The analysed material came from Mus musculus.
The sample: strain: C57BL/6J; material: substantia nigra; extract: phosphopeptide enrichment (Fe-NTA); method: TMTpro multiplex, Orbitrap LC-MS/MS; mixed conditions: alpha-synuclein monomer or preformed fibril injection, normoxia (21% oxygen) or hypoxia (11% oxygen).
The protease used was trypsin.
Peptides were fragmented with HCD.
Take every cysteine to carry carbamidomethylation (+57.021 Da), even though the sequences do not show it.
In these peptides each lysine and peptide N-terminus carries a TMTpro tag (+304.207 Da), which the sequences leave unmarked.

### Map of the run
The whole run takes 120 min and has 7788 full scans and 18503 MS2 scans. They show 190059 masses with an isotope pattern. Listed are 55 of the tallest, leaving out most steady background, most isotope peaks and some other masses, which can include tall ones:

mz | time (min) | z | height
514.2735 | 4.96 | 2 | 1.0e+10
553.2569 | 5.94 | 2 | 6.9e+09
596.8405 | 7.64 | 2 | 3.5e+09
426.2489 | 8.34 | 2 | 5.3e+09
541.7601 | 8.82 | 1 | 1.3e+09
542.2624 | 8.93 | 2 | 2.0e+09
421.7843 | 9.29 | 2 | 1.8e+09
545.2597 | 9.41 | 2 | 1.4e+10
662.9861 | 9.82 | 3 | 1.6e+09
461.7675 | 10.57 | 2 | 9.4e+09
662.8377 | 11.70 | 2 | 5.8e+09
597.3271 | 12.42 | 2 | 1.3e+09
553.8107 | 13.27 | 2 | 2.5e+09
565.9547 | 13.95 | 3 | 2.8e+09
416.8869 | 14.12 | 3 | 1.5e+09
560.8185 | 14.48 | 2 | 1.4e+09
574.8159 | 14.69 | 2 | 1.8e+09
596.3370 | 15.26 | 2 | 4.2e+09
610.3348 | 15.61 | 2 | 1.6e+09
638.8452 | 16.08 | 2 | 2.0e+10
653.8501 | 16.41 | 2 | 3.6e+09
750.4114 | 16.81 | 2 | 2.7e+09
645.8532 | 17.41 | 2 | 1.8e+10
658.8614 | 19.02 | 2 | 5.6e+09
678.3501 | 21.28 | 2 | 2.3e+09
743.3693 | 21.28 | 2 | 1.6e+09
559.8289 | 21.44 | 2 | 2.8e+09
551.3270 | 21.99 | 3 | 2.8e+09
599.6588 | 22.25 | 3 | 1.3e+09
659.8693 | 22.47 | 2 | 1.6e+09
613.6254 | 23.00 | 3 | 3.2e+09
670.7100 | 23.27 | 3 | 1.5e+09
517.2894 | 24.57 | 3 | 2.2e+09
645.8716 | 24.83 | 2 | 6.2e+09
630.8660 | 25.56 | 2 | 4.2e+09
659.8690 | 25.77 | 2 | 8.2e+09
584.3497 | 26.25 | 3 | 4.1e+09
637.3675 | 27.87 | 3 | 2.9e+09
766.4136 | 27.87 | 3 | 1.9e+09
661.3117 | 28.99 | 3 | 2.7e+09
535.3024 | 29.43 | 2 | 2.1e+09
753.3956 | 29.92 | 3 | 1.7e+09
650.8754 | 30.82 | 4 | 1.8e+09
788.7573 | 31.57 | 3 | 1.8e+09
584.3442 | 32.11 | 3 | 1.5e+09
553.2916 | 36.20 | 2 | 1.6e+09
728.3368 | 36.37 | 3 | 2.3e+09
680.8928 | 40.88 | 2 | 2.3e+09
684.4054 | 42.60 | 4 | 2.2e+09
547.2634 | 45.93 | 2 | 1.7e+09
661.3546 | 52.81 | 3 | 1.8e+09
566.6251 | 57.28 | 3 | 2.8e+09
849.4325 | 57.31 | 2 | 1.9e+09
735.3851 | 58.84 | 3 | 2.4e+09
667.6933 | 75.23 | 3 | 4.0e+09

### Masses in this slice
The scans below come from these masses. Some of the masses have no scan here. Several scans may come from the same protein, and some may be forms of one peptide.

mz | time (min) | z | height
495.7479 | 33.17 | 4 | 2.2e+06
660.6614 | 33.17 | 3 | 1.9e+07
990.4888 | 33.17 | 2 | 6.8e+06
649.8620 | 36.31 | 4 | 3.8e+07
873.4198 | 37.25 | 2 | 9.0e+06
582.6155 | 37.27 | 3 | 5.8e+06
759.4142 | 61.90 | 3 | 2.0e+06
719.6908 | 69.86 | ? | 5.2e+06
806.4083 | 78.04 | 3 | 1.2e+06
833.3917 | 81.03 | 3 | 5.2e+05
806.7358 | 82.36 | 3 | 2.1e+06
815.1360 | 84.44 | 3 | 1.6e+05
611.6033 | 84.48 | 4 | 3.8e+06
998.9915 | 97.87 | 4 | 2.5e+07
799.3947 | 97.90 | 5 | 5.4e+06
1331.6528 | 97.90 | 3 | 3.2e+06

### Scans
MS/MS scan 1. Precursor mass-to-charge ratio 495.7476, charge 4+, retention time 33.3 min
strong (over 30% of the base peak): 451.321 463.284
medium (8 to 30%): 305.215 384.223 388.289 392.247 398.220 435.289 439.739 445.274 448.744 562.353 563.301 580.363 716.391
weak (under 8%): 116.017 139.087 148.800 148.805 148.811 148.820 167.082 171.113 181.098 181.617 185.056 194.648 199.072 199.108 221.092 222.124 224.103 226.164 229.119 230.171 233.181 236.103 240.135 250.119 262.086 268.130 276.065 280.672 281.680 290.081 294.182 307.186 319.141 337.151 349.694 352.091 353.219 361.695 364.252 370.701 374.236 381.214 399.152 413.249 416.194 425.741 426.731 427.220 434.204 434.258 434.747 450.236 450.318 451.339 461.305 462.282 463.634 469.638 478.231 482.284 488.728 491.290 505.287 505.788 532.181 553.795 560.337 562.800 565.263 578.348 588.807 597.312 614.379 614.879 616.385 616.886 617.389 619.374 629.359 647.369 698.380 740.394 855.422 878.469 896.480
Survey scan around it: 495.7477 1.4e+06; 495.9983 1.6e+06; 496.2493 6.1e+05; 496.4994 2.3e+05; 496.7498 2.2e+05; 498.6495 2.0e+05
Explained peaks:
451.321,y1
226.164,y1^2
580.363,y2
740.394,y3
370.701,y3^2
855.422,y4
392.247,b1
463.284,b2
560.337,b3
647.369,b4
562.353,y2-18
281.680,y2-18^2
361.695,y3-18^2
445.274,b2-18
629.359,b4-18
716.391,b5-98
364.252,a1
435.289,a2
619.374,a4
171.113,PT-28 internal
181.098,PT-18 internal
199.108,PT internal
229.119,LD internal
262.086,CE-28 internal
276.065,DC internal
290.081,CE internal
352.091,PSS[Phospho] internal
427.220,PTLD internal
305.215,cleaved tag
Ranking:
1) SAPSS[Phospho]PTLDCEK 90%
2) SAPSSPT[Phospho]LDCEK 5%
From: Nuclear distribution protein nudE-like 1 (Ndel1, Q9ERR1)

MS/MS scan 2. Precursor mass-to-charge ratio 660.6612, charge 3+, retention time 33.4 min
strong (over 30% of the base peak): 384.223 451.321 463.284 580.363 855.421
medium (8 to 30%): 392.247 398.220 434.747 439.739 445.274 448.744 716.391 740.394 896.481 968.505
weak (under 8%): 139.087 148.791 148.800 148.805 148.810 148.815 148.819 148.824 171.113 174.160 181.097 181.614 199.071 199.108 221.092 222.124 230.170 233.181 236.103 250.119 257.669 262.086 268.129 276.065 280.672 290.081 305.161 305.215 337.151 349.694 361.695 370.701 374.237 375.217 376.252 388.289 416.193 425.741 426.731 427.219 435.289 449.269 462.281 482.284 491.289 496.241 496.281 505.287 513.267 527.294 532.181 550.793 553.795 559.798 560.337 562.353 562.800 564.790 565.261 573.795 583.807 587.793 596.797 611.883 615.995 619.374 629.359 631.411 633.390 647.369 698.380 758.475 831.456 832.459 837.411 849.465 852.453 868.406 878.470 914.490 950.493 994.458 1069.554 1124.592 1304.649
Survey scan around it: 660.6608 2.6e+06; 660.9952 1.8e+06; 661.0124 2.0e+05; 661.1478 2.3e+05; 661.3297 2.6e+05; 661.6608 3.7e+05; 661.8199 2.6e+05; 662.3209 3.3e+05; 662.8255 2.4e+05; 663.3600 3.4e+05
The same neutral mass as scan 1, at another charge and at about the same time. Recurring here: that scan's b2, b3, b4, y1, y2, y3, y3^2 and y4.
Explained peaks:
451.321,y1
580.363,y2
740.394,y3
370.701,y3^2
855.421,y4
968.505,y5
1069.554,y6
583.807,y7^2
392.247,b1
463.284,b2
560.337,b3
647.369,b4
562.353,y2-18
361.695,y3-18^2
837.411,y4-18
950.493,y5-18
445.274,b2-18
629.359,b4-18
716.391,b5-98
914.490,b7-98
994.458,b7-18
435.289,a2
619.374,a4
171.113,PT-28 internal
181.097,PT-18 internal
199.108,PT internal
262.086,CE-28 internal
276.065,DC internal
290.081,CE internal
427.219,PTLD internal
305.215,cleaved tag
Ranking:
1) SAPSS[Phospho]PTLDCEK 98%
From: Nuclear distribution protein nudE-like 1 (Ndel1, Q9ERR1)

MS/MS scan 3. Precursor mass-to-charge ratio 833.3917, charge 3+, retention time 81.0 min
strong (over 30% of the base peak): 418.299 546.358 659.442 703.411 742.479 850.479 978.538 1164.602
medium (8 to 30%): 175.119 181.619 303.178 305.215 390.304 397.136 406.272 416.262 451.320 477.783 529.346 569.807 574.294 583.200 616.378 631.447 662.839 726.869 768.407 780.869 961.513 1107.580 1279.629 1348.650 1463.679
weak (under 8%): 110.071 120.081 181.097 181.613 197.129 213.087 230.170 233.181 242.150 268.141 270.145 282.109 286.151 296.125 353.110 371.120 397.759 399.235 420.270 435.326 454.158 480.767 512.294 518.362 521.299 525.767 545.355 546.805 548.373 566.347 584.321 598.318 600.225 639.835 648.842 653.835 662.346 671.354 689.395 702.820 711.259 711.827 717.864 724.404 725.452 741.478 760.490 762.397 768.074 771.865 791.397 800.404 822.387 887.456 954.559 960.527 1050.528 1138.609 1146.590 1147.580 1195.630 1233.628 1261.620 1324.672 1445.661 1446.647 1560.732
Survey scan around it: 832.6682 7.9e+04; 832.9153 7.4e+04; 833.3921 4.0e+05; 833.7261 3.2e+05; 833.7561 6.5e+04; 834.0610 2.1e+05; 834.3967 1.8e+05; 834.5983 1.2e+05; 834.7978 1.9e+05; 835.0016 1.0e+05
Explained peaks:
175.119,y1
303.178,y2
416.262,y3
529.346,y4
616.378,y5
703.411,y6
850.479,y7
978.538,y8
1107.580,y9
1164.602,y10
1279.629,y11
418.299,b1
546.358,b2
659.442,b3
286.151,y2-17
399.235,y3-17
960.527,y8-18
961.513,y8-17
480.767,y8-18^2
1146.590,y10-18
1147.580,y10-17
574.294,y10-17^2
1261.620,y11-18
1348.650,y12-98
1463.679,y13-98
1560.732,y14-98
780.869,y14-98^2
742.479,b4-98
954.559,b6-98
390.304,a1
518.362,a2
631.447,a3
213.087,PD internal
242.150,QI internal
120.081,immonium F
305.215,cleaved tag
Ranking:
1) LQIT[Phospho]PDS[Phospho]N[Deamidated]GEQFSSLIQR 90%
From: E3 ubiquitin-protein ligase NEDD4-like (Nedd4l, Q8CFI0)

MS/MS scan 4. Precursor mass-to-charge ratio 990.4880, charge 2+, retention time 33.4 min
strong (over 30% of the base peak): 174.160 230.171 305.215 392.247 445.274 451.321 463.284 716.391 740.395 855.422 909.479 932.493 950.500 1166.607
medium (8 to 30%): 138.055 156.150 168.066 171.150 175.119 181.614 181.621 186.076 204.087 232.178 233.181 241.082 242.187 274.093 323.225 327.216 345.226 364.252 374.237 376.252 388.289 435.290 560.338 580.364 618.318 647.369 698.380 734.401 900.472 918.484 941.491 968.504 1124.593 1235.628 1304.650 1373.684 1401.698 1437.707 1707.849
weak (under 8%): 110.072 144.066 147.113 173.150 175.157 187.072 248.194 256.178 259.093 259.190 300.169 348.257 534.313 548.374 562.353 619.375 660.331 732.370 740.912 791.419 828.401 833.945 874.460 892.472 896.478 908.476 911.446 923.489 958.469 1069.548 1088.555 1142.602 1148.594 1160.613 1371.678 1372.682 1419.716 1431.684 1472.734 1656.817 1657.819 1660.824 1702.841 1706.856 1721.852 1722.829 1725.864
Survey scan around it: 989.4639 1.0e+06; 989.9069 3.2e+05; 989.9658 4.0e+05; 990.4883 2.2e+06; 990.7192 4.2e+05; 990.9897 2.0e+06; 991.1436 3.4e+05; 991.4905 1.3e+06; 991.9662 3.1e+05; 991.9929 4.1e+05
Same neutral mass as scan 1, in a different charge state and at about the same time. The peaks in common include that scan's b1, b2, b3, b4, y1, y2, y3 and y4.
Explained peaks:
451.321,y1
580.364,y2
740.395,y3
855.422,y4
968.504,y5
1069.548,y6
1166.607,y7
392.247,b1
463.284,b2
560.338,b3
647.369,b4
562.353,y2-18
950.500,y5-18
1148.594,y7-18
1235.628,y8-98
618.318,y8-98^2
1419.716,y10-98
445.274,b2-18
716.391,b5-98
1142.602,b9-98
1431.684,b11-98
364.252,a1
435.290,a2
619.375,a4
941.491,p-98^2
305.215,cleaved tag
Ranking:
1) SAPSS[Phospho]PTLDCEK 99%
From: Nuclear distribution protein nudE-like 1 (Ndel1, Q9ERR1)

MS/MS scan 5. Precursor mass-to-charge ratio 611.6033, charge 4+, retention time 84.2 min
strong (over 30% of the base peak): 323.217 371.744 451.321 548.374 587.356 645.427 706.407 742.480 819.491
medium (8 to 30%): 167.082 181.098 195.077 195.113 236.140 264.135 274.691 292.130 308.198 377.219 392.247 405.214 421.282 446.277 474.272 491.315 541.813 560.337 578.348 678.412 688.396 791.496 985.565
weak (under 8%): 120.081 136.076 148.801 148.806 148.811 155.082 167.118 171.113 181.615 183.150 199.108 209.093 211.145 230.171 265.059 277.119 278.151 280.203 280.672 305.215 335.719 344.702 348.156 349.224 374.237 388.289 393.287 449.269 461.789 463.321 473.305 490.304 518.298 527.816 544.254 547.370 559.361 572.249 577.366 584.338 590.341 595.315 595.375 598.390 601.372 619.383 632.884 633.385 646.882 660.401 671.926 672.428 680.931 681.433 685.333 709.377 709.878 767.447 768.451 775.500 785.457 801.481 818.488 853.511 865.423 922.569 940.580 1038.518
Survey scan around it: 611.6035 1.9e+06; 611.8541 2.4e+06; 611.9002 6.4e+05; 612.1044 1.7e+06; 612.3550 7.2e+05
Explained peaks:
451.321,y1
548.374,y2
274.691,y2^2
645.427,y3
323.217,y3^2
742.480,y4
371.744,y4^2
940.580,y6
680.931,y10^2
392.247,b1
491.315,b2
578.348,b3
706.407,b4
819.491,b5
922.569,y6-18
461.789,y6-18^2
671.926,y10-18^2
473.305,b2-18
560.337,b3-18
688.396,b4-18
801.481,b5-18
985.565,b7-98
463.321,a2
678.412,a4
791.496,a5
167.118,PP-28 internal
171.113,PT-28 internal
181.098,PT-18 internal
183.150,LP-28 internal
195.113,PP internal
199.108,PT internal
211.145,LP internal
265.059,PS[Phospho] internal
308.198,PPL internal
421.282,PPLL internal
572.249,PS[Phospho]PPL internal
619.383,PPLLPT internal
685.333,PS[Phospho]PPLL internal
305.215,cleaved tag
672.428,y10-18^2 isotope
681.433,y10^2 isotope
Ranking:
1) SVSQLPS[Phospho]PPLLPTPPPK 99%
From: Phosphatase and actin regulator 3 (Phactr3, Q8BYK5)

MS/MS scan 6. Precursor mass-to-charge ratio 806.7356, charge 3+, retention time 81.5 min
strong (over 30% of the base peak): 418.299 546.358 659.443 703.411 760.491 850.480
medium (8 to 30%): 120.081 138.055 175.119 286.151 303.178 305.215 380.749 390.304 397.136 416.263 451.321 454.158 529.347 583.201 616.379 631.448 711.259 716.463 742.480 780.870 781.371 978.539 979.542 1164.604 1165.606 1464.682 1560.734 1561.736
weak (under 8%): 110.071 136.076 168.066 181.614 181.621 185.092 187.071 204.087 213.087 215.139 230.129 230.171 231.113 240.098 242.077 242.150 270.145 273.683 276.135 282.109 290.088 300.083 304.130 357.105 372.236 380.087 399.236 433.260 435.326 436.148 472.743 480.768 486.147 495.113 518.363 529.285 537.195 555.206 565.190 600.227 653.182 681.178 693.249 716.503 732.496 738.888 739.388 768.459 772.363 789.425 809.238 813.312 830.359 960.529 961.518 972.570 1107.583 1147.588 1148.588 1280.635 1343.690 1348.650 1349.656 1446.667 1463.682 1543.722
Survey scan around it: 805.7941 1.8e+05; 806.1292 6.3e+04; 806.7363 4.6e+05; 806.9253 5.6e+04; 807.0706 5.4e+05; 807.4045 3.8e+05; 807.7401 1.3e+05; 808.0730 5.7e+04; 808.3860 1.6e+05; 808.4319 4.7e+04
Against scan 3, this peptide measures about 79.97 Da lighter. The peaks in common include scan 3's y3, y4, y5, y6, y7, y8, y9 and y10.
Explained peaks:
175.119,y1
303.178,y2
416.263,y3
529.347,y4
616.379,y5
703.411,y6
850.480,y7
978.539,y8
1107.583,y9
1164.604,y10
418.299,b1
546.358,b2
659.443,b3
760.491,b4
972.570,b6
286.151,y2-17
399.236,y3-17
960.529,y8-18
961.518,y8-17
480.768,y8-18^2
1348.650,y12-98
1463.682,y13-98
1560.734,y14-98
780.870,y14-98^2
742.480,b4-18
390.304,a1
518.363,a2
631.448,a3
732.496,a4
185.092,PD-28 internal
187.071,GE internal
213.087,PD internal
215.139,IT internal
242.150,QI internal
276.135,QF internal
380.087,PDS[Phospho] internal
495.113,PDS[Phospho]N[Deamidated] internal
681.178,PDS[Phospho]N[Deamidated]GE internal
120.081,immonium F
305.215,cleaved tag
979.542,y8 isotope
1165.606,y10 isotope
Ranking:
1) LQITPDS[Phospho]N[Deamidated]GEQFSSLIQR 90%
From: E3 ubiquitin-protein ligase NEDD4-like (Nedd4l, Q8CFI0)

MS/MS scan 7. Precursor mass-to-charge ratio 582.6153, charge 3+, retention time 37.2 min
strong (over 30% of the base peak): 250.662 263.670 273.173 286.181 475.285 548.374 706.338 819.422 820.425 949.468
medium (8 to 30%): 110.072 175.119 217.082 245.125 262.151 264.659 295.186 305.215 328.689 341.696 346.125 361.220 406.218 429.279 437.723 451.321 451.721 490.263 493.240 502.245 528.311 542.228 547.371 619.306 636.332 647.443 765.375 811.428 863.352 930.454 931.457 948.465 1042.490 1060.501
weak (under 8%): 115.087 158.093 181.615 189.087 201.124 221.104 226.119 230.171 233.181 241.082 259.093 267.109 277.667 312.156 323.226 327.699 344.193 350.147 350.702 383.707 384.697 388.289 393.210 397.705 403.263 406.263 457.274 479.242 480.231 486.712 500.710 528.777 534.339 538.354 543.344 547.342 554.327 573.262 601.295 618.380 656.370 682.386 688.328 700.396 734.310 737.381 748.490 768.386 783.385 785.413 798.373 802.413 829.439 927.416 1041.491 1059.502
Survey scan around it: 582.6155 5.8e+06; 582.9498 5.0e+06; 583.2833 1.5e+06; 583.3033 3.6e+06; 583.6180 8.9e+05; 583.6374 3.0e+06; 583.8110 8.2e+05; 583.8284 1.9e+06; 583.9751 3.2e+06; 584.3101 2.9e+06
Explained peaks:
175.119,y1
262.151,y2
361.220,y3
490.263,y4
619.306,y5
706.338,y6
819.422,y7
948.465,y8
406.263,b1
573.262,b2
798.373,b4
927.416,b5
158.093,y1-17
245.125,y2-17
344.193,y3-17
601.295,y5-18
688.328,y6-18
930.454,y8-18
1059.502,y9-17
475.285,b2-98
700.396,b4-98
829.439,b5-98
346.125,SEE internal
305.215,cleaved tag
820.425,y7 isotope
Ranking:
1) TS[Phospho]PQELSEEVSR 99%
From: E3 ubiquitin-protein ligase NEDD4-like (Nedd4l, Q8CFI0)

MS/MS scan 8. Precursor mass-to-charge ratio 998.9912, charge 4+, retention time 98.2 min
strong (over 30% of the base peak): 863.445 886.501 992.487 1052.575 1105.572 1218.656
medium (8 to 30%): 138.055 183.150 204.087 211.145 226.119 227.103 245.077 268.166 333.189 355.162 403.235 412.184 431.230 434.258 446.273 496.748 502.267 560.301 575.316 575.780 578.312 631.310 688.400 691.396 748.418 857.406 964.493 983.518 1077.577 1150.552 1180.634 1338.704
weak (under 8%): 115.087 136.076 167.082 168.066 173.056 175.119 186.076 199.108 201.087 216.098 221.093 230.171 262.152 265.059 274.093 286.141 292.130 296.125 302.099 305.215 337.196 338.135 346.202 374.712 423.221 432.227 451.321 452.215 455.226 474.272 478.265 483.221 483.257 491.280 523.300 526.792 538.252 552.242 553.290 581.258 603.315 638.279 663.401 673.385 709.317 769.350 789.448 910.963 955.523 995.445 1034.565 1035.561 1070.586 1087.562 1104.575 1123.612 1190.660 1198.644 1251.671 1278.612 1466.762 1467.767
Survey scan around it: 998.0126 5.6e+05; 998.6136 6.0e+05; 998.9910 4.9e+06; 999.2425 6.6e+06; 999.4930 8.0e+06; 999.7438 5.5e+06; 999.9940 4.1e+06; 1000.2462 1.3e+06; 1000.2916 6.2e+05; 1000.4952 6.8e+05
Explained peaks:
175.119,y1
262.152,y2
333.189,y3
446.273,y4
575.316,y5
688.400,y6
789.448,y7
886.501,y8
1150.552,y10
575.780,y10^2
1278.612,y12
434.258,b1
491.280,b2
578.312,b3
691.396,b4
748.418,b5
863.445,b6
992.487,b7
1105.572,b8
1218.656,b9
955.523,y9-98
478.265,y9-98^2
1052.575,y10-98
526.792,y10-98^2
1123.612,y11-98
1180.634,y12-98
1251.671,y13-98
1338.704,y14-98
1466.762,y16-98
910.963,y19-98^2
560.301,b3-18
673.385,b4-18
1087.562,b8-18
663.401,a4
964.493,a7
1077.577,a8
1190.660,a9
173.056,GD internal
183.150,LP-28 internal
199.108,PT internal
201.087,AE internal
211.145,LP internal
216.098,GAS internal
221.093,GY internal
226.119,PQ internal
227.103,EP internal
245.077,DE internal
265.059,PS[Phospho] internal
268.166,PLG internal
286.141,LGD internal
292.130,GYA internal
302.099,GDE internal
355.162,EPQ internal
412.184,PQEG internal
431.230,PLGY internal
452.215,PEPQ internal
483.221,PQEGA internal
502.267,PLGYA internal
581.258,PEPQE internal
631.310,PLGYAE internal
638.279,PEPQEG internal
136.076,immonium Y
305.215,cleaved tag
1467.767,y16-98 isotope
Ranking:
1) EGSLGDELLPLGYAEPEPQEGASAGAPS[Phospho]PTLELASR 99%
From: BTB/POZ domain-containing protein KCTD12 (Kctd12, Q6WVG3)

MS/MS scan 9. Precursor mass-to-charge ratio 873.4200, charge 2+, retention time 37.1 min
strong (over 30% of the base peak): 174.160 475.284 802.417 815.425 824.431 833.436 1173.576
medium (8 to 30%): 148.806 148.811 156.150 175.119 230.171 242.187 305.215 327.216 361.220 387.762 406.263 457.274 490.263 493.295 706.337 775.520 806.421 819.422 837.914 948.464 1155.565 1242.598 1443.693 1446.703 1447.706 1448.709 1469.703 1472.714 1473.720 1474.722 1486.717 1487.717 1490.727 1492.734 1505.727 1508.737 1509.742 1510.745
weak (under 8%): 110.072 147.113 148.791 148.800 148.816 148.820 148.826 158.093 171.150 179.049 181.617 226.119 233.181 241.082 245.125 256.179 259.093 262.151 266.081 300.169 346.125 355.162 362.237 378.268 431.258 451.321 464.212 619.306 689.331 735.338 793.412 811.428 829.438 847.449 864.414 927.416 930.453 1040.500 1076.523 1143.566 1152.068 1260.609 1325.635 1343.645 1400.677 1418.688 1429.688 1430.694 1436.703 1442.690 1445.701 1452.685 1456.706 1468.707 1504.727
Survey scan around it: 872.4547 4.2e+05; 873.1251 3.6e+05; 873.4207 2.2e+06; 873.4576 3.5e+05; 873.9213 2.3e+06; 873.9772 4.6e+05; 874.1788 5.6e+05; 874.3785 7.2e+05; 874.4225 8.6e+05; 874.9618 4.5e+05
The same neutral mass as scan 7, at another charge and at about the same time. The peaks in common include scan 7's y1, y2, y3, y4, y5, y6, y7 and y8.
Explained peaks:
175.119,y1
262.151,y2
361.220,y3
490.263,y4
619.306,y5
706.337,y6
819.422,y7
948.464,y8
1076.523,y9
1173.576,y10
406.263,b1
927.416,b5
1040.500,b6
158.093,y1-17
245.125,y2-17
930.453,y8-18
1155.565,y10-18
1242.598,y11-98
475.284,b2-98
829.438,b5-98
378.268,a1
824.431,p-98^2
864.414,p-18^2
346.125,SEE internal
355.162,PQE internal
305.215,cleaved tag
Ranking:
1) TS[Phospho]PQELSEEVSR 99%
From: E3 ubiquitin-protein ligase NEDD4-like (Nedd4l, Q8CFI0)

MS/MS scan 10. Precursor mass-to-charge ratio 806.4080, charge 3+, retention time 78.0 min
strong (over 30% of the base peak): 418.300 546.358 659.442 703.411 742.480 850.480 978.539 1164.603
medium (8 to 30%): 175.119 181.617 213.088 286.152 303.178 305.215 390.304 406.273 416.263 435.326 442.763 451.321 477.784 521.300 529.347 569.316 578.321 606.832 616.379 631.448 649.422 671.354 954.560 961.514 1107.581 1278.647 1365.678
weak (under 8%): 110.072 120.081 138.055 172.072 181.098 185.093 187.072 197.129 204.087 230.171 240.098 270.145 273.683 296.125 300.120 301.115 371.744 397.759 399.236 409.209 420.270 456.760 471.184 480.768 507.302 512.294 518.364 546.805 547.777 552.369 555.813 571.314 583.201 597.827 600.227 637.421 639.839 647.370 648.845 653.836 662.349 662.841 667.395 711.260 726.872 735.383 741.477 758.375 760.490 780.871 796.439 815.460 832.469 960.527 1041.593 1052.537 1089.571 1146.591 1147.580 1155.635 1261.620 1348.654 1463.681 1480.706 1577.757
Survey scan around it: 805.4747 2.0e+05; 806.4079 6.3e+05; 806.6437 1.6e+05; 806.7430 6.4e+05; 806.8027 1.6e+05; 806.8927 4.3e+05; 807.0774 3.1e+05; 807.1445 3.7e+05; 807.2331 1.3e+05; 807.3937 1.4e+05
Relative to scan 6, this peptide measures about 0.98 Da lighter. The peaks in common include that scan's y3, y4, y5, y6, y7, y8, y9 and y10.
Explained peaks:
175.119,y1
303.178,y2
416.263,y3
529.347,y4
616.379,y5
703.411,y6
850.480,y7
978.539,y8
1107.581,y9
1164.603,y10
1278.647,y11
1365.678,y12
1480.706,y13
1577.757,y14
418.300,b1
546.358,b2
659.442,b3
1052.537,b6
286.152,y2-17
399.236,y3-17
832.469,y7-18
960.527,y8-18
961.514,y8-17
480.768,y8-18^2
1089.571,y9-18
1146.591,y10-18
1147.580,y10-17
1261.620,y11-17
1348.654,y12-17
1463.681,y13-17
780.871,y14-17^2
742.480,b4-98
954.560,b6-98
1041.593,b7-98
1155.635,b8-98
390.304,a1
518.364,a2
631.448,a3
172.072,NG internal
185.093,PD-28 internal
187.072,GE internal
213.088,PD internal
300.120,PDS internal
301.115,NGE internal
471.184,PDSNG internal
600.227,PDSNGE internal
120.081,immonium F
305.215,cleaved tag
Ranking:
1) LQIT[Phospho]PDSNGEQFSSLIQR 99%
From: E3 ubiquitin-protein ligase NEDD4-like (Nedd4l, Q8CFI0)

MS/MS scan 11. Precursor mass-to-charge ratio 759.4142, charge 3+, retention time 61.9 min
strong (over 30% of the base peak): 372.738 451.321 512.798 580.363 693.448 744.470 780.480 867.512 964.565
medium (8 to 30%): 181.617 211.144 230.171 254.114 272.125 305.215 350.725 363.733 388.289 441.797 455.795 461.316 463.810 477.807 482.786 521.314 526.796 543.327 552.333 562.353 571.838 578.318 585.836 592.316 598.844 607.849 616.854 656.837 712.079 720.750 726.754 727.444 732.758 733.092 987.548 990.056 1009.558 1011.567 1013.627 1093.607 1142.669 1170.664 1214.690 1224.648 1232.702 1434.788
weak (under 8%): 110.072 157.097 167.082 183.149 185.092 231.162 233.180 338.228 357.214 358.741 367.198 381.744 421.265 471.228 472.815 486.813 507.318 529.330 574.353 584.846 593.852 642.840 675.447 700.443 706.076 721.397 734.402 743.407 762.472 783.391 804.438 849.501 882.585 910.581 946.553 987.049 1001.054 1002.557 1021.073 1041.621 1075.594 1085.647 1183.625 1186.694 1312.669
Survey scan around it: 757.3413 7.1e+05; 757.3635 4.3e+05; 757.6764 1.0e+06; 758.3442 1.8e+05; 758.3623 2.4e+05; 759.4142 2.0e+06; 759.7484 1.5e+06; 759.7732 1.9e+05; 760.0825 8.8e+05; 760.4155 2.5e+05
Explained peaks:
451.321,y1
580.363,y2
693.448,y3
780.480,y4
867.512,y5
964.565,y6
482.786,y6^2
1093.607,y7
1224.648,y8
1434.788,y10
461.316,b1
231.162,b1^2
675.447,b3
338.228,b3^2
526.796,b6^2
1183.625,b7
592.316,b7^2
1312.669,b8
656.837,b8^2
562.353,y2-18
762.472,y4-18
849.501,y5-18
946.553,y6-18
1075.594,y7-18
744.470,b4-98
372.738,b4-98^2
421.265,b5-98^2
477.807,b6-98^2
1085.647,b7-98
543.327,b7-98^2
1214.690,b8-98
607.849,b8-98^2
743.407,b11-98^2
783.391,b11-18^2
726.754,p-98^3
157.097,PS-28 internal
167.082,PS-18 internal
183.149,PL-28 internal
185.092,PS internal
211.144,PL internal
254.114,PSS-18 internal
272.125,PSS internal
471.228,PLME internal
305.215,cleaved tag
Ranking:
1) RITS[Phospho]PLMEPSSIEK 99%
From: Proteasome subunit alpha type-5 (Psma5, Q9Z2U1)

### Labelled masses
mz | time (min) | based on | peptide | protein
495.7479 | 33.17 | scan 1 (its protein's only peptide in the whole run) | SAPSS[Phospho]PTLDCEK (site uncertain) | Ndel1 (rests on one peptide)
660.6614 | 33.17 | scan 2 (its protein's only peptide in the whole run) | SAPSS[Phospho]PTLDCEK | Ndel1 (rests on one peptide)
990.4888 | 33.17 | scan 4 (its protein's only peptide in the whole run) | SAPSS[Phospho]PTLDCEK | Ndel1 (rests on one peptide)
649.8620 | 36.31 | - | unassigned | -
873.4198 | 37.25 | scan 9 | TS[Phospho]PQELSEEVSR | Nedd4l
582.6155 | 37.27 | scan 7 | TS[Phospho]PQELSEEVSR | Nedd4l
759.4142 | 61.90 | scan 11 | RITS[Phospho]PLMEPSSIEK | Psma5
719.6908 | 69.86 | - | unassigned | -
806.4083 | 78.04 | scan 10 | LQIT[Phospho]PDSNGEQFSSLIQR | Nedd4l
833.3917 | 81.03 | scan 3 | LQIT[Phospho]PDS[Phospho]N[Deamidated]GEQFSSLIQR | Nedd4l
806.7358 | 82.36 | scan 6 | LQITPDS[Phospho]N[Deamidated]GEQFSSLIQR | Nedd4l
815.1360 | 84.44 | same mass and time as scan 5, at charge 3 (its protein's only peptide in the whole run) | SVSQLPS[Phospho]PPLLPTPPPK | Phactr3 (rests on one peptide)
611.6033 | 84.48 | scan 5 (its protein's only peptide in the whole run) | SVSQLPS[Phospho]PPLLPTPPPK | Phactr3 (rests on one peptide)
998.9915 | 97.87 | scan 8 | EGSLGDELLPLGYAEPEPQEGASAGAPS[Phospho]PTLELASR | Kctd12
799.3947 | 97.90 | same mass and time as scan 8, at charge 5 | EGSLGDELLPLGYAEPEPQEGASAGAPS[Phospho]PTLELASR | Kctd12
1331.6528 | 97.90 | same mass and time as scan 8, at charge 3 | EGSLGDELLPLGYAEPEPQEGASAGAPS[Phospho]PTLELASR | Kctd12

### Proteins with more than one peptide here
- Scans 3, 6, 7, 9 and 10: 2 peptides of E3 ubiquitin-protein ligase NEDD4-like (Nedd4l, Q8CFI0). These scans cover residues 331-342 and 344-361 of its 1004 residues.